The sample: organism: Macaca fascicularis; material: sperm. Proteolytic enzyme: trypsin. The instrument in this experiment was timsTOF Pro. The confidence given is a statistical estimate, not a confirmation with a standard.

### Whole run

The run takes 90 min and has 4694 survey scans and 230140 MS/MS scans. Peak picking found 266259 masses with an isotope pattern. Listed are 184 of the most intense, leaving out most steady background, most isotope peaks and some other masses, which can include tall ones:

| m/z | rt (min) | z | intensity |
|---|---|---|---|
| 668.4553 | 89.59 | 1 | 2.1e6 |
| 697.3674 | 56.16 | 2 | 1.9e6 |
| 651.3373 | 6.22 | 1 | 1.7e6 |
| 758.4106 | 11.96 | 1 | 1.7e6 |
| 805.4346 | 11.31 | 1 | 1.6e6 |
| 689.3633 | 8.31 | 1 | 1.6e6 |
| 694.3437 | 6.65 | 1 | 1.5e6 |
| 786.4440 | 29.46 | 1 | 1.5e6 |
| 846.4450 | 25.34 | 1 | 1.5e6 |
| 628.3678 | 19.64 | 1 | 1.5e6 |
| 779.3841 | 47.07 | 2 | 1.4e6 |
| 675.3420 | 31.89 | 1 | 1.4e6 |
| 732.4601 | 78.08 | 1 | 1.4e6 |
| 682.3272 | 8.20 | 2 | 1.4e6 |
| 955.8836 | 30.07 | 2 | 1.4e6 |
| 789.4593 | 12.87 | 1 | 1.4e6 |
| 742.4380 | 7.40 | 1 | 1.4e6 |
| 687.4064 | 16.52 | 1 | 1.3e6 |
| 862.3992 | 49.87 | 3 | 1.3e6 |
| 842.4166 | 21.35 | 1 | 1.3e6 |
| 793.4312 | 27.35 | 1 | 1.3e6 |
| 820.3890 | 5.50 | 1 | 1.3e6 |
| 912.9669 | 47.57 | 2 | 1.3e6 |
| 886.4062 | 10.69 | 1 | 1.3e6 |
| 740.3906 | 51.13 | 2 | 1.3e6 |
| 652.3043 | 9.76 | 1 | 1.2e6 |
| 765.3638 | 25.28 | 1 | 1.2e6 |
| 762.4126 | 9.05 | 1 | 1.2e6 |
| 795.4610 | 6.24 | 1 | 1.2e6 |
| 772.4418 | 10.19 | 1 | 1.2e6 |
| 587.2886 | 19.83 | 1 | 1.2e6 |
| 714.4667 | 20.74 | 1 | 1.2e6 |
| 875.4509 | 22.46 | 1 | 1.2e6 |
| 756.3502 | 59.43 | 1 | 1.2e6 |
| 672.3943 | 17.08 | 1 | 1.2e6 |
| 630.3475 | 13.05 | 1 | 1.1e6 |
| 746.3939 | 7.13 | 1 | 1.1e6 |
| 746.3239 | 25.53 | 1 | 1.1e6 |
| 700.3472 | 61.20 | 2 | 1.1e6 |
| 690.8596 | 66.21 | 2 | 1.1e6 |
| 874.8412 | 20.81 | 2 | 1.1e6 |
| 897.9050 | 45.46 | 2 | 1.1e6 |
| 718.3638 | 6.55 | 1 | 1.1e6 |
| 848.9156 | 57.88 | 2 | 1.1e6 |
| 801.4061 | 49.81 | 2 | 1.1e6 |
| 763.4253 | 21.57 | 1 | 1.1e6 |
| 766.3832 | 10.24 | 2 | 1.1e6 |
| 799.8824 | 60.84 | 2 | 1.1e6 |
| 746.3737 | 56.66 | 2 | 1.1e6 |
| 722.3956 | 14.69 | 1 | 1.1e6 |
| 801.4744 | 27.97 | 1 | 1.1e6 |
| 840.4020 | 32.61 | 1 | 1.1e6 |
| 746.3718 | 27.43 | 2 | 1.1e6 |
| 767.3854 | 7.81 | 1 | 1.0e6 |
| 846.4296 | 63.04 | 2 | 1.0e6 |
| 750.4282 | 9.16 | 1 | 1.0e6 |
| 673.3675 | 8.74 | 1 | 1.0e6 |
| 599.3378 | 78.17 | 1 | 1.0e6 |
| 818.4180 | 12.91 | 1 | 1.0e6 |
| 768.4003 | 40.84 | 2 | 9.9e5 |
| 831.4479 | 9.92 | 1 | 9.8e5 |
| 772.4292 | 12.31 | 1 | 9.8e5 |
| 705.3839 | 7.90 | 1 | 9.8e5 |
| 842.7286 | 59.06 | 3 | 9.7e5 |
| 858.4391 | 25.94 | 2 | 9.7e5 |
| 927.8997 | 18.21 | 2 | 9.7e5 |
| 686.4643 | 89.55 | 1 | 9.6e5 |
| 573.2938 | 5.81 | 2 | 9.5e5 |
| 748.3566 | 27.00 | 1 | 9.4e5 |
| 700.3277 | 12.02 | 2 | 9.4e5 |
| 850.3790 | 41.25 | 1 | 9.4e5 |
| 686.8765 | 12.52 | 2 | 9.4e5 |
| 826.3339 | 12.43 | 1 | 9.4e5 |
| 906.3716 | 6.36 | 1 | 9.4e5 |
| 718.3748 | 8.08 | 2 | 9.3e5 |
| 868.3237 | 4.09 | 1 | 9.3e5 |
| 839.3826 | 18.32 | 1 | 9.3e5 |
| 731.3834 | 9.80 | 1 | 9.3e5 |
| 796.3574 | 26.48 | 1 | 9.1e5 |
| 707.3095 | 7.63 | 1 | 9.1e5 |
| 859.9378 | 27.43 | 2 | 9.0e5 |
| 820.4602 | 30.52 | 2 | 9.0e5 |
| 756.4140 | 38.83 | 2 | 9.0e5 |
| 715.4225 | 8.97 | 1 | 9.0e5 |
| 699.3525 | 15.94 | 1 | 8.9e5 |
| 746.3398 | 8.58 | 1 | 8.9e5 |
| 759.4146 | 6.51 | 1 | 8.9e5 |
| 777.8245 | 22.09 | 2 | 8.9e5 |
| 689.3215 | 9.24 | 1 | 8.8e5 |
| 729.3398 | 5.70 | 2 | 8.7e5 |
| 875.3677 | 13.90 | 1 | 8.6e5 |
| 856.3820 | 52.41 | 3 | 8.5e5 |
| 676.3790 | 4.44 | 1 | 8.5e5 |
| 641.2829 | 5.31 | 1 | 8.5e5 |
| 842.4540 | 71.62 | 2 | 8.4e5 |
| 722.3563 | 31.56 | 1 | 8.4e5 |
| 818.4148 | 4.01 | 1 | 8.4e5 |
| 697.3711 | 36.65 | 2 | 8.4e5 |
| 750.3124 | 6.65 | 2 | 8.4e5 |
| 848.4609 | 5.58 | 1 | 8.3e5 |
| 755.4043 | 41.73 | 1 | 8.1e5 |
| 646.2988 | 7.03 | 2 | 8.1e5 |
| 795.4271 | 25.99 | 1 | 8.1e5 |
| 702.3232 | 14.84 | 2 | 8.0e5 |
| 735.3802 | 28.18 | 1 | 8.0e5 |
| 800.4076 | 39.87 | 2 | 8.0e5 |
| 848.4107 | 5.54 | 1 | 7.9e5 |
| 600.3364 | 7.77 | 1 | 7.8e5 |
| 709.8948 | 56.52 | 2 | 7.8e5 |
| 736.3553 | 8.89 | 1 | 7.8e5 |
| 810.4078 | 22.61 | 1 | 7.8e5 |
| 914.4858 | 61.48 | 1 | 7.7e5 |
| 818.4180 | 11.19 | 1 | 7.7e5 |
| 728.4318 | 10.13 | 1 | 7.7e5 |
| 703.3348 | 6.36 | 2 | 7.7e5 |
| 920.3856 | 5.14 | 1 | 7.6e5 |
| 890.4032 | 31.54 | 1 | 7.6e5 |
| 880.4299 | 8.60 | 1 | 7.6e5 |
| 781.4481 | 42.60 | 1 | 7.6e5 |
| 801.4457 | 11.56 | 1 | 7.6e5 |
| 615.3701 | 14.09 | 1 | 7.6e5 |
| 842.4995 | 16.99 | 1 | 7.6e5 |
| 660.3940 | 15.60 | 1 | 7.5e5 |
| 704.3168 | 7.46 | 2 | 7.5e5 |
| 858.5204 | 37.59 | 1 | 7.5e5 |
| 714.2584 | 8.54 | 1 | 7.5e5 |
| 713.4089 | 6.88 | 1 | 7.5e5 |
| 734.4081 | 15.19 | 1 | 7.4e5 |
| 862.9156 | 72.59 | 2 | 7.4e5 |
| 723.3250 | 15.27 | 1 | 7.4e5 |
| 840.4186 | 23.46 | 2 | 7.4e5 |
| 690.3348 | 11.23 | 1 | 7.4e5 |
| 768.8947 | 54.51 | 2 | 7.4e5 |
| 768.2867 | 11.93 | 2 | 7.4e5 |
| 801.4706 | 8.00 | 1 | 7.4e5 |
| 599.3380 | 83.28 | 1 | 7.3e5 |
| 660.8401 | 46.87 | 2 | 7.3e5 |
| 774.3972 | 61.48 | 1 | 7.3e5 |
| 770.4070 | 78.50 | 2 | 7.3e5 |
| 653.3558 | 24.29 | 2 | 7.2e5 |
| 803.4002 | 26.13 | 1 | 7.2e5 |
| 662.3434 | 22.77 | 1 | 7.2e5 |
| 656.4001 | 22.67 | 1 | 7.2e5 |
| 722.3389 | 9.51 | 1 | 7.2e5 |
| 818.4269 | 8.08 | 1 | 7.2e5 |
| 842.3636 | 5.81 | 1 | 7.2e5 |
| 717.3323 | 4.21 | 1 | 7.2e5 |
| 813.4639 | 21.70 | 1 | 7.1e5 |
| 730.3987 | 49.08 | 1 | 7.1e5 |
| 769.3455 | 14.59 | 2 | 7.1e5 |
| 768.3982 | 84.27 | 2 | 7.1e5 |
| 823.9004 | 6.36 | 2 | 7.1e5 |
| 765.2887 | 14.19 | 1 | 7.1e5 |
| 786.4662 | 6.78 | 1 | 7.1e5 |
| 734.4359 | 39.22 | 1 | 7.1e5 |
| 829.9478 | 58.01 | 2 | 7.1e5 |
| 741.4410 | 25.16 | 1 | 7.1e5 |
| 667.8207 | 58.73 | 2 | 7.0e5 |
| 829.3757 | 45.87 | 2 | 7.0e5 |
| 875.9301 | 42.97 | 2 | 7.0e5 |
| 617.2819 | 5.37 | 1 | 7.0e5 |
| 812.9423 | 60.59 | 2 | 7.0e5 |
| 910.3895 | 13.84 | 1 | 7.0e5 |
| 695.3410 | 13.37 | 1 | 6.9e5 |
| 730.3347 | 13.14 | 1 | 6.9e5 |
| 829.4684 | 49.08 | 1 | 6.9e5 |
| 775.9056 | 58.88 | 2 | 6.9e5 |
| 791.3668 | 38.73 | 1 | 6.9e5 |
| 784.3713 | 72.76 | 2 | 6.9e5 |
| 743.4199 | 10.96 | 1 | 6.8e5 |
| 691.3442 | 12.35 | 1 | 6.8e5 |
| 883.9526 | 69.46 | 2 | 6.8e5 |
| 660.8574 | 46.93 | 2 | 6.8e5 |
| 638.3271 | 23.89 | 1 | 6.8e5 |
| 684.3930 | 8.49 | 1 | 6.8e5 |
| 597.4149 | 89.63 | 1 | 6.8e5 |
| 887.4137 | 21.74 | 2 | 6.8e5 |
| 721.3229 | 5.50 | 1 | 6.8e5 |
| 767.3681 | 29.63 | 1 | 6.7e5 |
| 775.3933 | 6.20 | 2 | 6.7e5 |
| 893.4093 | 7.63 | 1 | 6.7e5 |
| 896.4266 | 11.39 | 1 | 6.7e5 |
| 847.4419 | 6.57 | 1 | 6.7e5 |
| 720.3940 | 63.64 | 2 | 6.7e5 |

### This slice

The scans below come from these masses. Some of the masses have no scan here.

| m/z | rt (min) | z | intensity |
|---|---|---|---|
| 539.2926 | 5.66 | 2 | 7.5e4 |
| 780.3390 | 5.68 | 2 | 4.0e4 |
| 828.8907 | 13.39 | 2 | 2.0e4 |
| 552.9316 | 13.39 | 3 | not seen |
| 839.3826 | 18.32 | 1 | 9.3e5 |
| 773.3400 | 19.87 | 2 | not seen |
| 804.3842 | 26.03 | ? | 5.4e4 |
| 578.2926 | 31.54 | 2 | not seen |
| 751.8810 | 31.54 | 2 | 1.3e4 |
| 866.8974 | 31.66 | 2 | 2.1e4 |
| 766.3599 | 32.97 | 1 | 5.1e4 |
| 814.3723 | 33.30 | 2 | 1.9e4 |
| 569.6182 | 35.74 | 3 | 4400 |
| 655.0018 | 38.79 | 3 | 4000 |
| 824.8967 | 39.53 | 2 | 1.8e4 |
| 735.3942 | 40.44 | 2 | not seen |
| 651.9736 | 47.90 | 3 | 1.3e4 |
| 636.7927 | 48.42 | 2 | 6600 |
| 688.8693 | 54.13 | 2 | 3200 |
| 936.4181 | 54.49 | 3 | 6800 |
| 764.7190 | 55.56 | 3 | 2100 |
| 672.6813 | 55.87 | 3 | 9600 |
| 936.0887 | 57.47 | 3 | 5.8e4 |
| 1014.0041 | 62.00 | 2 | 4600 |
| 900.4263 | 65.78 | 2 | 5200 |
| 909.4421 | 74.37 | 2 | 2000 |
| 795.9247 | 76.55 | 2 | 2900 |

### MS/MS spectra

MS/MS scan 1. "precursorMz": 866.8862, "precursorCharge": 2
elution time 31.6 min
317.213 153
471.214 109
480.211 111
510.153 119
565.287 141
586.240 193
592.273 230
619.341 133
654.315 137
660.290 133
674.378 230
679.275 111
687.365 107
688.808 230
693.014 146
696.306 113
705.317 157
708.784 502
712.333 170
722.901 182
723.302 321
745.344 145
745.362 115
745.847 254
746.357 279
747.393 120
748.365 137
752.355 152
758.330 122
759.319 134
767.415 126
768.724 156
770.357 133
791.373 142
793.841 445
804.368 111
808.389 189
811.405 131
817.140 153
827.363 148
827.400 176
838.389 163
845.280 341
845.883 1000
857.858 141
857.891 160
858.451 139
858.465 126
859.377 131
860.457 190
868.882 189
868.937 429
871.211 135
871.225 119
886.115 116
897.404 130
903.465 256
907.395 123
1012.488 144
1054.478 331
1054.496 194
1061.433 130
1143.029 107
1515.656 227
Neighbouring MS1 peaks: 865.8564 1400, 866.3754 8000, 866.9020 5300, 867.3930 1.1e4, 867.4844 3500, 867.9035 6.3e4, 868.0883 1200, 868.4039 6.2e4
Best hit: AGDLGGDHLAFSC[Carbamidomethyl]DVAK
ID confidence: 99%
Other candidates: none
Annotated peaks: 317.21 (y3); 471.21 (b6); 565.29 (y10-H2O++); 586.24 (b7); 592.27 (y5); 660.29 (y12++); 688.81 (y13++); 708.78 (b14++); 723.30 (b8); 745.36 (y14++); 758.33 (b15++); 793.84 (b16++); 857.89 (p-H2O++); 897.40 (y8); 1054.50 (b11); 1515.66 (b15)

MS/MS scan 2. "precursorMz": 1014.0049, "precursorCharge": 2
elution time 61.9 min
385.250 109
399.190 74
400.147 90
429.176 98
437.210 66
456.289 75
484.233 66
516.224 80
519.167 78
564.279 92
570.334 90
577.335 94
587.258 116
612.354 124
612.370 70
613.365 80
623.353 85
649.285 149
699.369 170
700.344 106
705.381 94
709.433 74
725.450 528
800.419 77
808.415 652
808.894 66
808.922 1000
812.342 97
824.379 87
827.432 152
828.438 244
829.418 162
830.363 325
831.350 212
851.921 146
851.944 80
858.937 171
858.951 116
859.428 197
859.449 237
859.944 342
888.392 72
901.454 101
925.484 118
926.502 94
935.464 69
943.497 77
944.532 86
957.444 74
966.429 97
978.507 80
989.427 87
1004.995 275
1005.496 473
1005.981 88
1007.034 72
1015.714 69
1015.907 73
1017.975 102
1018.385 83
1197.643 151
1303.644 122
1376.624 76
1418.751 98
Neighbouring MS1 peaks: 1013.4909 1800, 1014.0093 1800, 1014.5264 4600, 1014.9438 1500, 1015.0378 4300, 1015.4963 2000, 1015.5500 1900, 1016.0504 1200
Best hit: FYTPTGYGTLVQEGGAPIR
ID confidence: 99%
Other candidates: none
Annotated peaks: 385.25 (y3); 456.29 (y4); 570.33 (y6); 649.29 (b6-H2O); 699.37 (y7); 808.42 (y16++); 808.92 (y16++ isotope); 812.34 (b7-H2O); 827.43 (y8); 830.36 (b7); 858.95 (y17++); 859.45 (y17++ isotope); 859.94 (y17++ 2nd isotope); 926.50 (y9); 1005.00 (p-H2O++); 1005.50 (p-NH3++); 1197.64 (y12)

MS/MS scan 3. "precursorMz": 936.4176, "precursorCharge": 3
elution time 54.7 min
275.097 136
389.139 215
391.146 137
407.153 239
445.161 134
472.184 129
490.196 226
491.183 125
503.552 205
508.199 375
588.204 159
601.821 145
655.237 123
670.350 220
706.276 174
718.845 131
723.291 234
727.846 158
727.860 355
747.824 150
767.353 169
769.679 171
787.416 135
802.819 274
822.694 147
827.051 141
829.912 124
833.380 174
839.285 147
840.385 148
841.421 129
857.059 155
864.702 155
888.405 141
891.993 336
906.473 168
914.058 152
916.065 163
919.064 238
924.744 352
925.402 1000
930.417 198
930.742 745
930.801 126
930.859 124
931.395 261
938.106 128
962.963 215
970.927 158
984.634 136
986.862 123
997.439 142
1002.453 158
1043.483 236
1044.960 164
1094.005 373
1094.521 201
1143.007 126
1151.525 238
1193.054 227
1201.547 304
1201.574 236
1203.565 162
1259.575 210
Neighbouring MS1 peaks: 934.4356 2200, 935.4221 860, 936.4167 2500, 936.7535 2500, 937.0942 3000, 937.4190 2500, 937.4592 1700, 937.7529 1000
Best hit: EYNTNTC[Carbamidomethyl]DQNLN[Deamidated]HC[Carbamidomethyl]LELIEQVAK
ID confidence: 45%
Other candidates: EYNTNTC[Carbamidomethyl]DQN[Deamidated]LNHC[Carbamidomethyl]LELIEQVAK - 10%
Too few site-determining ions to place the modification firmly.
Annotated peaks, taking the likeliest candidate: 275.10 (b2-H2O); 389.14 (b3-H2O); 407.15 (b3); 490.20 (b4-H2O); 508.20 (b4); 601.82 (y10++); 670.35 (y11++); 723.29 (b6); 727.86 (y12++); 841.42 (y14++); 930.42 (p-H2O+++); 930.74 (p-NH3+++); 930.86 (b15-H2O++); 962.96 (y16++)

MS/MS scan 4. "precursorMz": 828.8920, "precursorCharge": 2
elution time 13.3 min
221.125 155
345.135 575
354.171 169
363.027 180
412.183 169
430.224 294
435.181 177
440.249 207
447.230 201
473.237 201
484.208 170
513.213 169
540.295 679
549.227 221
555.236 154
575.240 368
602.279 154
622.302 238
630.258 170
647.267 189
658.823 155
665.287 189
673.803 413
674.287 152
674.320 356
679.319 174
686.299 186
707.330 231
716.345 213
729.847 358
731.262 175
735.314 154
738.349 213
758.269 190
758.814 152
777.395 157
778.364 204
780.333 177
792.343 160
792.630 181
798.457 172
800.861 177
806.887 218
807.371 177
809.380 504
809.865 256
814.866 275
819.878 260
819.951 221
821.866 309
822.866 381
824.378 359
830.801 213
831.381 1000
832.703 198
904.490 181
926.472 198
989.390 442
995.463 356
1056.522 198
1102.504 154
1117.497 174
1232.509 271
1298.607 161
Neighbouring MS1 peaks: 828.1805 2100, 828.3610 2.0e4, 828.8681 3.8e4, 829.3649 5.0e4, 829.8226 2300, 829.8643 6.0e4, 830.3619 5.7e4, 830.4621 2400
Best hit: TPLLDKEEEENPDK
ID confidence: 99%
Other candidates: none
Annotated peaks: 473.24 (y4); 540.30 (b5); 602.28 (y5); 729.85 (y12++); 778.36 (y13++); 819.88 (p-H2O++); 926.47 (b8); 989.39 (y8); 1117.50 (y9); 1232.51 (y10); 1298.61 (b11)

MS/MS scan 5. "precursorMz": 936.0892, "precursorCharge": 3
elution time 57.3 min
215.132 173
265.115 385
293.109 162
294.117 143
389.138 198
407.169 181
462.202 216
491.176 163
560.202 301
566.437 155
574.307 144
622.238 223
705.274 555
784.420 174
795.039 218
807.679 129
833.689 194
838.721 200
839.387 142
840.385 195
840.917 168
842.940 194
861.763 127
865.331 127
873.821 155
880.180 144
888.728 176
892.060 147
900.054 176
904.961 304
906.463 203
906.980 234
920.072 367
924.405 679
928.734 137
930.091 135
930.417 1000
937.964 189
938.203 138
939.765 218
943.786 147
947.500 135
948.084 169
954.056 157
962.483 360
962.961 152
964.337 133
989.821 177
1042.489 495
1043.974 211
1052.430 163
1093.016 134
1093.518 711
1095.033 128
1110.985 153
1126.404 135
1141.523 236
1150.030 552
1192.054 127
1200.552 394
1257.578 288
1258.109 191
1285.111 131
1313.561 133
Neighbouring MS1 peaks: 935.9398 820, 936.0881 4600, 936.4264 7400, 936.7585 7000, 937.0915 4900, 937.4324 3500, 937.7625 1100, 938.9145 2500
Best hit: EYNTNTC[Carbamidomethyl]DQNLNHC[Carbamidomethyl]LELIEQVAK
ID confidence: 90%
Other candidates: none
Annotated peaks: 265.12 (a2); 293.11 (b2); 389.14 (b3-H2O); 491.18 (b4-NH3); 574.31 (y5); 622.24 (b5); 705.27 (b6-H2O); 838.72 (y21+++); 840.92 (y14++); 873.82 (b14-H2O++); 904.96 (y15++); 930.09 (p-H2O+++); 930.42 (p-NH3+++); 962.48 (y16++); 1042.49 (y17++); 1093.02 (y18++); 1126.40 (b9); 1141.52 (y19-NH3++); 1150.03 (y19++); 1192.05 (y20-NH3++); 1200.55 (y20++); 1257.58 (y21++)

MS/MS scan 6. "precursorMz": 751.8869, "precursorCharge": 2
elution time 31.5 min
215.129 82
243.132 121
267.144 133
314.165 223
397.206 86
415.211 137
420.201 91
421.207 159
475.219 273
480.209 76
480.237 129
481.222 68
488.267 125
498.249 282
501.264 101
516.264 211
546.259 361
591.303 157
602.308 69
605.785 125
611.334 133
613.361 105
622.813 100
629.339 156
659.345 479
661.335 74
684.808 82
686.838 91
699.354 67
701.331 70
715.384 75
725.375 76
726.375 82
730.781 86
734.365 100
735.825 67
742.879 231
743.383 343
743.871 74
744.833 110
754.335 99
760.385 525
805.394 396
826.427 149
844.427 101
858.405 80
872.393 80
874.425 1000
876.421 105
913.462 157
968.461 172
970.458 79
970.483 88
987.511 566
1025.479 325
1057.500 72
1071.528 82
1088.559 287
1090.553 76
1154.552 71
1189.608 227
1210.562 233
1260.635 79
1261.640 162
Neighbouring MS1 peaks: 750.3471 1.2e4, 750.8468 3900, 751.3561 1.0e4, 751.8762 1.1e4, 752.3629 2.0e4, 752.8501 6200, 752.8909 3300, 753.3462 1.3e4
Best hit: IEATTLNTLADANR
ID confidence: 99%
Other candidates: none
Annotated peaks: 243.13 (b2); 314.17 (b3); 397.21 (b4-H2O); 415.21 (b4); 475.22 (y4); 488.27 (a5); 498.25 (b5-H2O); 516.26 (b5); 546.26 (y5); 611.33 (b6-H2O); 629.34 (b6); 659.35 (y6); 686.84 (y13-NH3++); 715.38 (a7); 725.38 (b7-H2O); 726.38 (b7-NH3); 742.88 (p-H2O++); 743.38 (b7); 760.39 (y7); 826.43 (b8-H2O); 844.43 (b8); 874.43 (y8); 970.48 (y9-NH3); 987.51 (y9); 1071.53 (y10-NH3); 1088.56 (y10); 1189.61 (y11); 1260.64 (y12)

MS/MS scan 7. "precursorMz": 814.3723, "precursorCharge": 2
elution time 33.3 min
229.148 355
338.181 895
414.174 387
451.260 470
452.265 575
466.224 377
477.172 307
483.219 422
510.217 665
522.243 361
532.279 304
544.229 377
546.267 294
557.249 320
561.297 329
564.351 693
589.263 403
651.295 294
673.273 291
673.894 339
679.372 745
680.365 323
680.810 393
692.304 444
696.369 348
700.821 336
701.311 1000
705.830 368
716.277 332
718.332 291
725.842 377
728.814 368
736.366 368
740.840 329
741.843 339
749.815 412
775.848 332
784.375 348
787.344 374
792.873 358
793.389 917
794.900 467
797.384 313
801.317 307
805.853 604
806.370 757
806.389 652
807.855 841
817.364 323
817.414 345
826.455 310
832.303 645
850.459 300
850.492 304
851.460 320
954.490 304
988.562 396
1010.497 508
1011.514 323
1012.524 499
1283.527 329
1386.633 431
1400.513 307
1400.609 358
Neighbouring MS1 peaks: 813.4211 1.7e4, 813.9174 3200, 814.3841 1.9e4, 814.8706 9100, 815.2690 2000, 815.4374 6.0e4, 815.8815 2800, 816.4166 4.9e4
Best hit: NLTC[Carbamidomethyl]EC[Carbamidomethyl]K[Carbamyl]DLIYR
ID confidence: 90%
Other candidates: none
Annotated peaks: 338.18 (y2); 451.26 (y3); 564.35 (y4); 589.26 (b9++); 679.37 (y5); 692.30 (y10-NH3++); 700.82 (y10++); 718.33 (b11-H2O++); 805.85 (p-NH3++); 850.49 (y6); 1010.50 (y7); 1400.61 (y10)

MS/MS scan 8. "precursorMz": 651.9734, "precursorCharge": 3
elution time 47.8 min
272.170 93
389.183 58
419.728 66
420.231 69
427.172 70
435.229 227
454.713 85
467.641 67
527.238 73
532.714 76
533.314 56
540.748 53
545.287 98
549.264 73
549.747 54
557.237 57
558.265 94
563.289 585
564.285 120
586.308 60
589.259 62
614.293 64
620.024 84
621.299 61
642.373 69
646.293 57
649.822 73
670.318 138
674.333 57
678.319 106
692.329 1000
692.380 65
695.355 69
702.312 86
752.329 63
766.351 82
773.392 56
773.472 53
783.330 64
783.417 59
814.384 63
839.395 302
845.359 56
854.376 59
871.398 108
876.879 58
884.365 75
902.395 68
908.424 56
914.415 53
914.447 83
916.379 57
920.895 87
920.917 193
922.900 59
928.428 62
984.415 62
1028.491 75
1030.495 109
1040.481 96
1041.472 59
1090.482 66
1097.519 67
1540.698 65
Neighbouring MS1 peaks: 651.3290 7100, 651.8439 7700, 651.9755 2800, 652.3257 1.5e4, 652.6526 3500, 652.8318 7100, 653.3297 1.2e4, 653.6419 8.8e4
Best hit: LTNFHGLMNSFEQYPR
ID confidence: 99%
Other candidates: none
Annotated peaks: 272.17 (y2); 435.23 (y3); 454.71 (y7-H2O++); 549.26 (b10-H2O++); 549.75 (b10-NH3++); 558.27 (b10++); 563.29 (y4); 646.29 (p-NH3+++); 670.32 (b6); 692.33 (y5); 783.42 (b7); 839.40 (y6); 908.42 (y7-H2O); 914.45 (b8); 920.92 (y15++); 1028.49 (b9); 1040.48 (y8); 1097.52 (b10-H2O)

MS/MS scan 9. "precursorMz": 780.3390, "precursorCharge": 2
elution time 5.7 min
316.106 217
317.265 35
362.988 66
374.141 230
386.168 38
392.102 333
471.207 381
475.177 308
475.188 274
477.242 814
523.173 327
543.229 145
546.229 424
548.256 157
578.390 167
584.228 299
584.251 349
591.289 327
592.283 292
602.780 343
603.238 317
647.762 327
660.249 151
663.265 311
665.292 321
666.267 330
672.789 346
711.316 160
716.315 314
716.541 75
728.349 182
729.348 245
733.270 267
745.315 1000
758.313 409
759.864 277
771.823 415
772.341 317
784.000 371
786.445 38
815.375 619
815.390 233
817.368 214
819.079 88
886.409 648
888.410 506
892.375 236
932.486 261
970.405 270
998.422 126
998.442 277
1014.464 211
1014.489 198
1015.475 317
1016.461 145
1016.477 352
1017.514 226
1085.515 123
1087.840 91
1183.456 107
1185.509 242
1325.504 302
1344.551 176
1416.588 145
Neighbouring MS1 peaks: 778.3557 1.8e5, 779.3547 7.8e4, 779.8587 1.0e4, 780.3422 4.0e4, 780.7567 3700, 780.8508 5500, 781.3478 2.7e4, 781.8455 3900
Best hit: MVEDAQASHNC[Carbamidomethyl]VAK
ID confidence: 99%
Other candidates: none
Annotated peaks: 386.17 (internal DAQA); 475.19 (b4); 477.24 (y4); 546.23 (b5); 591.29 (y5); 663.27 (b12-NH3++); 665.29 (y12++); 711.32 (y6-NH3); 728.35 (y6); 745.32 (b7); 771.82 (p-NH3++); 815.39 (y7); 886.41 (y8); 1014.49 (y9); 1085.52 (y10); 1325.50 (b12-NH3)

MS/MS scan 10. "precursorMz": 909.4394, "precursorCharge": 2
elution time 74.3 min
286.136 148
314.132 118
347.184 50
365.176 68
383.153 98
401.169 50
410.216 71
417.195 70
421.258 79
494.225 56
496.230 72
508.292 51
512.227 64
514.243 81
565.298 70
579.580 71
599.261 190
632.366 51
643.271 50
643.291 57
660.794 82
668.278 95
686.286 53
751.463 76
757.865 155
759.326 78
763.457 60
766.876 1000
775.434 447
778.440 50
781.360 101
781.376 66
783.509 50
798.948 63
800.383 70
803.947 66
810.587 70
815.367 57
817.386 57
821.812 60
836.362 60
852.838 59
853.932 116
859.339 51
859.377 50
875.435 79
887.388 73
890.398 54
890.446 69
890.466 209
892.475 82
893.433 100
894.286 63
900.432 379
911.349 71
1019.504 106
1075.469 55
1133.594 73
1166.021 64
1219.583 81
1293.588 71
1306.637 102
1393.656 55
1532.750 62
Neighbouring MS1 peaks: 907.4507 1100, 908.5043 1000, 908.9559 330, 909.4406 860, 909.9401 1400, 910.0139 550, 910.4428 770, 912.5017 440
Best hit: [Acetyl]-AATPESSLEDPLGSFVR
ID confidence: 99%
Other candidates: none
Annotated peaks: 286.14 (b3); 314.13 (internal PES); 365.18 (b4-H2O); 417.20 (internal ESSL); 421.26 (y3); 494.23 (b5-H2O); 508.29 (y4); 512.23 (b5); 514.24 (internal PESSL); 565.30 (y5); 599.26 (b6); 668.28 (b7-H2O); 686.29 (b7); 757.87 (y14-H2O++); 766.88 (y14++); 775.43 (y7); 781.38 (b8-H2O); 817.39 (y15++); 890.47 (y8); 900.43 (p-H2O++); 1019.50 (y9); 1306.64 (y12); 1532.75 (y14)

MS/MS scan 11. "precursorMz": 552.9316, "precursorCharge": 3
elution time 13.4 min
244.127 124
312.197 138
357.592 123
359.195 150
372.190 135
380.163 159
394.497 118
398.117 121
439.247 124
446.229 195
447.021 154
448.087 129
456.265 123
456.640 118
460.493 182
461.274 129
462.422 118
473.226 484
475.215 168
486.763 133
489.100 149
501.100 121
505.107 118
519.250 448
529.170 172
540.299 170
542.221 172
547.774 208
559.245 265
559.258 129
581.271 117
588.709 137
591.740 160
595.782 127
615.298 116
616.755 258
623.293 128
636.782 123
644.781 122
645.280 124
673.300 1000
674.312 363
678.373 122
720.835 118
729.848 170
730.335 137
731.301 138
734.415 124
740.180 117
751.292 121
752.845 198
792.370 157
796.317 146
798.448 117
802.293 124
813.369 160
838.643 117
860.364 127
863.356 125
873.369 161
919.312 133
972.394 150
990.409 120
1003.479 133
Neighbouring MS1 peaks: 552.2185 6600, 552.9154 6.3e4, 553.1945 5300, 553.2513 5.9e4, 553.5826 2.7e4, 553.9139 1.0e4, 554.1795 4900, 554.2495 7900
Same neutral mass as scan 4, in a different charge state and at about the same time. Recurring here: that scan's b5, y4 and y12++.
Best hit: TPLLDKEEEENPDK
ID confidence: 90%
Other candidates: none
Annotated peaks: 244.13 (y2-H2O); 312.20 (b3); 359.20 (y3); 473.23 (y4); 519.25 (y13+++); 540.30 (b5); 559.26 (y9++); 673.30 (y11++); 720.84 (y12-H2O++); 729.85 (y12++); 860.36 (y7); 972.39 (y8-NH3)

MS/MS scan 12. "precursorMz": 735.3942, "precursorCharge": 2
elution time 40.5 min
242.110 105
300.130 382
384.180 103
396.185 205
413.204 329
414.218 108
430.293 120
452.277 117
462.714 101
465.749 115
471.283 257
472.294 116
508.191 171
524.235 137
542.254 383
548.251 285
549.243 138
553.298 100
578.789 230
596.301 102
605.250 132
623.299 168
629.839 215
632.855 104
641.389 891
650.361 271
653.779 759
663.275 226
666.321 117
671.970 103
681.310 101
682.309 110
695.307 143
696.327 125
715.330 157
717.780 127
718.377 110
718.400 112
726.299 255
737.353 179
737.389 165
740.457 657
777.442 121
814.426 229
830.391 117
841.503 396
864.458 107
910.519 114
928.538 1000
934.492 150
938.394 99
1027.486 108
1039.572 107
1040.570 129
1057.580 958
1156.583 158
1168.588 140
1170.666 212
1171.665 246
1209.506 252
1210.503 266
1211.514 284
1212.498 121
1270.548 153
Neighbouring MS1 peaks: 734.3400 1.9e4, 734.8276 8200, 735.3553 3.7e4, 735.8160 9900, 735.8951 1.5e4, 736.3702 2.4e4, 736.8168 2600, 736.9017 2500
Best hit: GNQLESTVGINLPK
ID confidence: 99%
Other candidates: none
Annotated peaks: 300.13 (b3); 396.19 (b4-NH3); 413.20 (b4); 471.28 (y4); 524.24 (b5-H2O); 542.25 (b5); 641.39 (y6); 740.46 (y7); 841.50 (y8); 910.52 (y9-H2O); 928.54 (y9); 1039.57 (y10-H2O); 1040.57 (y10-NH3); 1057.58 (y10); 1170.67 (y11); 1171.67 (y11 isotope)

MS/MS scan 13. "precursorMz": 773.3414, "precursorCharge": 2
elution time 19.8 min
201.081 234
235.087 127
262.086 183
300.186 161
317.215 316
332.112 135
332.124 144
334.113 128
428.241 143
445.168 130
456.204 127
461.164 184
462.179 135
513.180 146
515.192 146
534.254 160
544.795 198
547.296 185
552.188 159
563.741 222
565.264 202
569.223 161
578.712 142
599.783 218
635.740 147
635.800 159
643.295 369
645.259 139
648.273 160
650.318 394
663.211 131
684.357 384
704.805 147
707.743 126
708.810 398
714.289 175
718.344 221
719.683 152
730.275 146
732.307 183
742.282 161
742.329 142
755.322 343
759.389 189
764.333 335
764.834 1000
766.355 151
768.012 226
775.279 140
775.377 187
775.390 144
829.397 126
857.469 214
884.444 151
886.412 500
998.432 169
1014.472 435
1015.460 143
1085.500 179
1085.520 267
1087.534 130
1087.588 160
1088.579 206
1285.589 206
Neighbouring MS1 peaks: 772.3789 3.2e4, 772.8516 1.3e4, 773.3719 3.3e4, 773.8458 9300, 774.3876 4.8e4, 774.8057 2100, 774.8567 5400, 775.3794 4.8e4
Best hit: EMAEAQDSHTEVAK
ID confidence: 99%
Other candidates: none
Annotated peaks: 300.19 (y3-NH3); 317.22 (y3); 332.12 (b3); 428.24 (y4-H2O); 461.16 (b4); 534.25 (y10-H2O++); 547.30 (y5); 643.30 (y12++); 684.36 (y6); 708.81 (y13++); 764.33 (p-H2O++); 764.83 (p-NH3++); 775.28 (b7); 886.41 (y8); 1014.47 (y9); 1085.52 (y10); 1285.59 (y12)

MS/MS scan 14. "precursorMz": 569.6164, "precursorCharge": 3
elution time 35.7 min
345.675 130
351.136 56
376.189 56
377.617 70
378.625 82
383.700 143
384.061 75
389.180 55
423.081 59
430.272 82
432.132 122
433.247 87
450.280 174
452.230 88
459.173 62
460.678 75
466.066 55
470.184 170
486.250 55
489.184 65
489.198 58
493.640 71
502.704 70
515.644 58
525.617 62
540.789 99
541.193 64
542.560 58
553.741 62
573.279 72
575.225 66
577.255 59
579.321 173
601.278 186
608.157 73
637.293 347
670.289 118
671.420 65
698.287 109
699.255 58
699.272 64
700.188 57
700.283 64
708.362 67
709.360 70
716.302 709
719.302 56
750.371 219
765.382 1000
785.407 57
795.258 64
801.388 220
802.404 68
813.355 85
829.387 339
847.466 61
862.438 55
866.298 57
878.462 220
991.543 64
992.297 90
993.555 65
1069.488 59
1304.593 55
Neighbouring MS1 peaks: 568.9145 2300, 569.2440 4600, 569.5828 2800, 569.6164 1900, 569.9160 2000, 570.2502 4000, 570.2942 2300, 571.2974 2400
Best hit: KEDDIDLLGEEFRK
ID confidence: 99%
Other candidates: none
Annotated peaks: 345.68 (y5-H2O++); 450.28 (y3); 470.18 (b4-H2O); 573.28 (a5); 579.32 (y4); 601.28 (b5); 698.29 (b6-H2O); 699.27 (b6-NH3); 708.36 (y5); 716.30 (b6); 765.38 (y6); 801.39 (a7); 829.39 (b7); 878.46 (y7); 991.54 (y8)

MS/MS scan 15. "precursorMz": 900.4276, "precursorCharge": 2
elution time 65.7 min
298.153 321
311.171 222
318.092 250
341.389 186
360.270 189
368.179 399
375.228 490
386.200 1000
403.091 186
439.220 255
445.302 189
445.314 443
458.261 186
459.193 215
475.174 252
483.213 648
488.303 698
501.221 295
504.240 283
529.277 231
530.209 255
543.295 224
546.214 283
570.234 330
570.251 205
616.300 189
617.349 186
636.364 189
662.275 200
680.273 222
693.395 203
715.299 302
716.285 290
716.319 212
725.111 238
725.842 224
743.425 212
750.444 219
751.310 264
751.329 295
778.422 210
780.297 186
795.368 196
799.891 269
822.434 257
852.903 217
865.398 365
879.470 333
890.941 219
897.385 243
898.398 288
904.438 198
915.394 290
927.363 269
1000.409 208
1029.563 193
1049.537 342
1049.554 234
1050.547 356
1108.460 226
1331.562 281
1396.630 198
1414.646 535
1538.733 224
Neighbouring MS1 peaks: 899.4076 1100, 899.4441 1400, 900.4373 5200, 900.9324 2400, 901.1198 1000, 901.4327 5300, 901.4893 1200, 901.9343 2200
Best hit: GGSLADSYLDEGFLLDK
ID confidence: 98%
Other candidates: none
Annotated peaks: 375.23 (y3); 386.20 (b5); 483.21 (b6-H2O); 488.30 (y4); 501.22 (b6); 570.25 (b7-H2O); 617.35 (y5-H2O); 751.33 (b8); 799.89 (y14++); 1049.55 (y9); 1108.46 (b11); 1396.63 (y12-H2O); 1414.65 (y12); 1538.73 (b15)

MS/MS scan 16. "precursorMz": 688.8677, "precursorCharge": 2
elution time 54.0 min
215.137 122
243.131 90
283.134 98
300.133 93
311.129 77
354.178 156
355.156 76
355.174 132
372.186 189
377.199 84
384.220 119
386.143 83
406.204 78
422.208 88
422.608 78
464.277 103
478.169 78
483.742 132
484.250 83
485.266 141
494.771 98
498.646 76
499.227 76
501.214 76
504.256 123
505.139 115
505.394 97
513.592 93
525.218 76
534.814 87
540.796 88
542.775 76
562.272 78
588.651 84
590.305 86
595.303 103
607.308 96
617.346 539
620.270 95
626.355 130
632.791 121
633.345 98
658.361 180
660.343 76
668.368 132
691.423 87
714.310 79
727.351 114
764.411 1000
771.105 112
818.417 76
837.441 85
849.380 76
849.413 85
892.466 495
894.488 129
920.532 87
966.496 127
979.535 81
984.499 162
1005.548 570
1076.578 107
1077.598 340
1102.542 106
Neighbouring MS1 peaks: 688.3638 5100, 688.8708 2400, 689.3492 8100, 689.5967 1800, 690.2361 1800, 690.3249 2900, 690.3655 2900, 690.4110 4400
Best hit: EK[Carbamyl]ALQFLEEVK
ID confidence: 85%
Other candidates: none
Annotated peaks: 215.14 (internal LE-CO); 243.13 (internal LE); 283.13 (b2-H2O); 355.16 (b3-NH3); 372.19 (b3); 485.27 (b4); 504.26 (y4); 607.31 (b10-NH3++); 617.35 (y5); 764.41 (y6); 892.47 (y7); 984.50 (b8-H2O); 1005.55 (y8); 1076.58 (y9)

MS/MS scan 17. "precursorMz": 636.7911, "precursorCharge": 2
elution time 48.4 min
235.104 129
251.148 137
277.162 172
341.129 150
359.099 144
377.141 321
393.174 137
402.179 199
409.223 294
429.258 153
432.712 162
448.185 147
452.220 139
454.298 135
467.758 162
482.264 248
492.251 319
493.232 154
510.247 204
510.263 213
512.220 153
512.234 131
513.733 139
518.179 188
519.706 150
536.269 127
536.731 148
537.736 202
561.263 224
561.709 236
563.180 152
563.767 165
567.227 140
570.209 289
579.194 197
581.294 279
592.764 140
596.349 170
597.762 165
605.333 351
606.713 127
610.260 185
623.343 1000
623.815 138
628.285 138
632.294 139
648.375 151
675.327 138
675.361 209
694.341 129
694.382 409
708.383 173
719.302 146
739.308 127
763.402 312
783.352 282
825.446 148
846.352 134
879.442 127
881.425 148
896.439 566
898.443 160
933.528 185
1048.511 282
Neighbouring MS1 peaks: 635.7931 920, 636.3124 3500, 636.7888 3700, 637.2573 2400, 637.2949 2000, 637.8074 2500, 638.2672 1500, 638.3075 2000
Best hit: unassigned

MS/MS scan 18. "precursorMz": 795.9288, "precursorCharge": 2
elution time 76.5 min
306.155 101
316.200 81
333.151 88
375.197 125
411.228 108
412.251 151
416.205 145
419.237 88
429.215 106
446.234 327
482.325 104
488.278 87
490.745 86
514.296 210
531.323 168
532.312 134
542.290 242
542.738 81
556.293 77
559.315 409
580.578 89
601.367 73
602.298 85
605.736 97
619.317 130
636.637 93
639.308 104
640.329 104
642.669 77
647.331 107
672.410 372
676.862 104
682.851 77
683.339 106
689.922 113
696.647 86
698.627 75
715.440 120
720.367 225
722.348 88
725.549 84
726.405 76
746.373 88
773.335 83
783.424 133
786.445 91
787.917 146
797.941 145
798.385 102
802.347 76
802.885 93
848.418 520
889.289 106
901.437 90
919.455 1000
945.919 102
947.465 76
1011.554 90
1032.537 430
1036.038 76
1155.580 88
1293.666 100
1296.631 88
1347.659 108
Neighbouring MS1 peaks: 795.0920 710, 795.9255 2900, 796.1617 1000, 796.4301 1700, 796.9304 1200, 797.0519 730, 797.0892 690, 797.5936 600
Best hit: LLANFLAQTEALMR
ID confidence: 99%
Other candidates: none
Annotated peaks: 306.16 (y2); 333.15 (internal ANF); 375.20 (internal NFL); 412.25 (b4); 416.21 (y7-NH3++); 419.24 (y3); 446.23 (internal LANF); 531.32 (a5); 542.29 (b5-NH3); 559.32 (b5); 602.30 (y5-NH3); 619.32 (y5); 647.33 (y11++); 672.41 (b6); 682.85 (y12++); 720.37 (y6); 726.41 (b7-NH3); 848.42 (y7); 901.44 (y8-H2O); 919.46 (y8); 1032.54 (y9); 1155.58 (b11-NH3); 1293.67 (y11); 1347.66 (y12-NH3)

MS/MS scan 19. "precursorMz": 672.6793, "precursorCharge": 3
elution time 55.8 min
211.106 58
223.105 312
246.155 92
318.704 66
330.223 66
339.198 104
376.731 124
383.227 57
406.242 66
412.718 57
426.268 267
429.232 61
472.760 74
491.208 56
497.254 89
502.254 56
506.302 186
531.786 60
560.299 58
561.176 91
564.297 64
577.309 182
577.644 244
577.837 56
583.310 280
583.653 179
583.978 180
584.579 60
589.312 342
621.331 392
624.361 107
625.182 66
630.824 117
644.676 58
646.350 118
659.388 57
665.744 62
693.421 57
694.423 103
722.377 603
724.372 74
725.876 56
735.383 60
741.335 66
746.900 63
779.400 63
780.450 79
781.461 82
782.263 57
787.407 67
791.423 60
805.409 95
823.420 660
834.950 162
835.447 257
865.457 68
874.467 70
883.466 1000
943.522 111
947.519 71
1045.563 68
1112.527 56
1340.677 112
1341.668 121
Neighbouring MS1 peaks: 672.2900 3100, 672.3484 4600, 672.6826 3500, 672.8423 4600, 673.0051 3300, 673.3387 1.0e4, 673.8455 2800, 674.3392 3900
Best hit: SYPSLKPLGSYTTDFLAR
ID confidence: 99%
Other candidates: none
Annotated peaks: 223.11 (a2); 246.16 (y2); 426.27 (internal PSLK); 506.30 (y4); 589.31 (y16+++); 621.33 (y5); 722.38 (y6); 725.88 (y13-H2O++); 791.42 (y14++); 805.41 (y7-H2O); 823.42 (y7); 834.95 (y15++); 835.45 (y15++ isotope); 874.47 (y16-H2O++); 883.47 (y16++); 943.52 (b9); 1112.53 (y10-H2O); 1340.68 (y12); 1341.67 (y12 isotope)

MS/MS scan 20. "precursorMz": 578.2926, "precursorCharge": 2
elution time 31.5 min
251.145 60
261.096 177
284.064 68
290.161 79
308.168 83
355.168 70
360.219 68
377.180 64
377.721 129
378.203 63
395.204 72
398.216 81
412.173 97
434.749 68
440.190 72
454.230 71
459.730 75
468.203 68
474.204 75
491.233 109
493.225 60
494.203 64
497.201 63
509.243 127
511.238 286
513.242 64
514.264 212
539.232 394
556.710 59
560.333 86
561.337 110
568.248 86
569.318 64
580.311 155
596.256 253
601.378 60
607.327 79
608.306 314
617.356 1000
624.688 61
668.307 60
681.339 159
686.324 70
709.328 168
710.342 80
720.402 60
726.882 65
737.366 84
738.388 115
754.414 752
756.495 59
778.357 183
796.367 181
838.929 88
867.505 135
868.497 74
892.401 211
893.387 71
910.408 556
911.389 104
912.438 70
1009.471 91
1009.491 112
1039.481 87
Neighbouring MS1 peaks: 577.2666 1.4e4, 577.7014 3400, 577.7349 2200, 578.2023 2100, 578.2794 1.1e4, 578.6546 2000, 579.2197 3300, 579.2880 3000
Best hit: AGC[Carbamidomethyl]IHGLSNVK
ID confidence: 99%
Other candidates: none
Annotated peaks: 251.15 (internal IH); 261.10 (a3); 308.17 (internal IHG); 355.17 (b7++); 360.22 (y3); 511.24 (a5); 514.26 (y9++); 539.23 (b5); 560.33 (y5); 596.26 (b6); 617.36 (y6); 681.34 (a7); 709.33 (b7); 754.41 (y7); 778.36 (b8-H2O); 796.37 (b8); 867.51 (y8); 892.40 (b9-H2O); 893.39 (b9-NH3); 910.41 (b9); 1009.49 (b10)

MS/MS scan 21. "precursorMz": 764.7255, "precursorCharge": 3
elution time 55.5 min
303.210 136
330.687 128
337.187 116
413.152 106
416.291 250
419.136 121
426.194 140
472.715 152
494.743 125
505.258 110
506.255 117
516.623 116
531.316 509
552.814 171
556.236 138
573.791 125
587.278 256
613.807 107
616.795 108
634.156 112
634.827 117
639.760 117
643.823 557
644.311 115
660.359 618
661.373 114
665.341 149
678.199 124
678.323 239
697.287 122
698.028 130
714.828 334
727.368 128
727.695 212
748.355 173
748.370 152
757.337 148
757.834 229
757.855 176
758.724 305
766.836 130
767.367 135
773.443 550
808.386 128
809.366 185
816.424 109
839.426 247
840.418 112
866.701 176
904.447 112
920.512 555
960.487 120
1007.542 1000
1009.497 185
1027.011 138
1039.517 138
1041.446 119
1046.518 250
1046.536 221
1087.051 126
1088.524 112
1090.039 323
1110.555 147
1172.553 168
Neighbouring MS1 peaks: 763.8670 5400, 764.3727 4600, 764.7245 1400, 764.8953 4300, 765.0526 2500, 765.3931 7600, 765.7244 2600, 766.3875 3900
Best hit: LSTALEHQEYISFLEDLKR
ID confidence: 99%
Other candidates: none
Annotated peaks: 303.21 (y2); 330.69 (y5++); 416.29 (y3); 505.26 (b9++); 531.32 (y4); 660.36 (y5); 678.32 (b12-NH3++); 758.72 (p-H2O+++); 773.44 (y6); 808.39 (b14-NH3++); 839.43 (y13++); 920.51 (y7); 960.49 (y15++); 1007.54 (y8); 1009.50 (b9); 1046.54 (y17++); 1090.04 (y18++); 1172.55 (b10)

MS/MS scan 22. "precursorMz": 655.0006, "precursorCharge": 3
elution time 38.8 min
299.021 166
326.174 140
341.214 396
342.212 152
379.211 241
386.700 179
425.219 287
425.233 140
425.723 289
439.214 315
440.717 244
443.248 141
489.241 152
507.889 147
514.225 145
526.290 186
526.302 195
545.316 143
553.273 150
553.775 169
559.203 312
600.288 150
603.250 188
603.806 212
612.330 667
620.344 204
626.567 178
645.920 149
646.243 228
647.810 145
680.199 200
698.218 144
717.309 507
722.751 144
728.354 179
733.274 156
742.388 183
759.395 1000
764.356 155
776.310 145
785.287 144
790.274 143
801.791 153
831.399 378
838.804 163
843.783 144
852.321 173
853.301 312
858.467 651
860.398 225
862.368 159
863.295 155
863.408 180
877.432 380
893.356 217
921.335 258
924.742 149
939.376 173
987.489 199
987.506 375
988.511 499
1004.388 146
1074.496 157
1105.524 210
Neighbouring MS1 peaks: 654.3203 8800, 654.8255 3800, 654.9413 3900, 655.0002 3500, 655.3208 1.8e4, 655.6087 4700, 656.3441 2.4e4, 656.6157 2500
Best hit: IQIHQPC[Carbamidomethyl]VEVFSPSPPK
ID confidence: 90%
Other candidates: none
Annotated peaks: 341.21 (y3); 439.21 (b7++); 553.27 (b9++); 553.78 (b9++ isotope); 612.33 (y6); 620.34 (b5); 759.40 (y7); 858.47 (y8); 860.40 (b7-NH3); 877.43 (b7); 987.51 (y9); 1105.52 (b9)

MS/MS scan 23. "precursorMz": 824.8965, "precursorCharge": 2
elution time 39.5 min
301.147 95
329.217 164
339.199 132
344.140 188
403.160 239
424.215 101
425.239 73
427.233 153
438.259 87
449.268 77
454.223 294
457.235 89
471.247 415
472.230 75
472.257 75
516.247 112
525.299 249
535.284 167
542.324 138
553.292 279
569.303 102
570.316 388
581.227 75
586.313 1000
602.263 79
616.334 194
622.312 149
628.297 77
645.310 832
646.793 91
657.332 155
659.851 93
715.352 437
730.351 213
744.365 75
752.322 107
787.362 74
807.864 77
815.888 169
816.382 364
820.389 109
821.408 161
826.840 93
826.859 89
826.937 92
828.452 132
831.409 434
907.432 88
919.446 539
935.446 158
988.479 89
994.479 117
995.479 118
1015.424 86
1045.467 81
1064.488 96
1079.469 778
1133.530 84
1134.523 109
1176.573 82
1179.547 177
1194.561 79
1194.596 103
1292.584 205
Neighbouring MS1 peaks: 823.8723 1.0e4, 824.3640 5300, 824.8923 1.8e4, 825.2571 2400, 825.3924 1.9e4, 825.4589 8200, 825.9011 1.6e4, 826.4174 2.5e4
Best hit: LGSVNVC[Carbamidomethyl]GFEPDQVK
ID confidence: 90%
Other candidates: none
Annotated peaks: 301.15 (internal SVN); 339.20 (b4-H2O); 454.22 (b5-NH3); 471.25 (b5); 472.23 (y4-NH3); 542.32 (a6); 553.29 (b6-NH3); 570.32 (b6); 586.31 (y5); 646.79 (y11++); 715.35 (y6); 730.35 (b7); 787.36 (b8); 815.89 (p-H2O++); 816.38 (p-NH3++); 919.45 (y8); 1045.47 (b10-H2O); 1079.47 (y9); 1292.58 (y11)

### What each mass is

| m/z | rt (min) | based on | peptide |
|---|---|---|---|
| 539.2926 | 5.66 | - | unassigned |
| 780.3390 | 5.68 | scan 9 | MVEDAQASHNC[Carbamidomethyl]VAK |
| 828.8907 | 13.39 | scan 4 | TPLLDKEEEENPDK |
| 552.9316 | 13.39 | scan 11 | TPLLDKEEEENPDK |
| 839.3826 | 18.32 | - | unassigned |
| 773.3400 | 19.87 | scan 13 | EMAEAQDSHTEVAK |
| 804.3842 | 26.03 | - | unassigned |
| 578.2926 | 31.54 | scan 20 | AGC[Carbamidomethyl]IHGLSNVK |
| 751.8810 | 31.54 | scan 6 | IEATTLNTLADANR |
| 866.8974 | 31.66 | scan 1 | AGDLGGDHLAFSC[Carbamidomethyl]DVAK |
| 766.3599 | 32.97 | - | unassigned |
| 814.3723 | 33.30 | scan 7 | NLTC[Carbamidomethyl]EC[Carbamidomethyl]K[Carbamyl]DLIYR |
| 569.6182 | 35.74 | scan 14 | KEDDIDLLGEEFRK |
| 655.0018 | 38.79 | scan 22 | IQIHQPC[Carbamidomethyl]VEVFSPSPPK |
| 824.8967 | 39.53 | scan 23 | LGSVNVC[Carbamidomethyl]GFEPDQVK |
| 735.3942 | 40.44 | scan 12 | GNQLESTVGINLPK |
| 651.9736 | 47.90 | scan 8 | LTNFHGLMNSFEQYPR |
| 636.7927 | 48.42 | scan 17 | unassigned |
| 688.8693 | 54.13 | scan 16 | EK[Carbamyl]ALQFLEEVK |
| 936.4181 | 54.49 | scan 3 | EYNTNTC[Carbamidomethyl]DQNLN[Deamidated]HC[Carbamidomethyl]LELIEQVAK (only a guess) |
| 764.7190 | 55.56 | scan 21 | LSTALEHQEYISFLEDLKR |
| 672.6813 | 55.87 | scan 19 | SYPSLKPLGSYTTDFLAR |
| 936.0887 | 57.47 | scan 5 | EYNTNTC[Carbamidomethyl]DQNLNHC[Carbamidomethyl]LELIEQVAK |
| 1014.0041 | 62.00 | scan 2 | FYTPTGYGTLVQEGGAPIR |
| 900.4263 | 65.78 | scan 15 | GGSLADSYLDEGFLLDK |
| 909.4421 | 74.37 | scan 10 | [Acetyl]-AATPESSLEDPLGSFVR |
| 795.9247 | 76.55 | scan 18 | LLANFLAQTEALMR |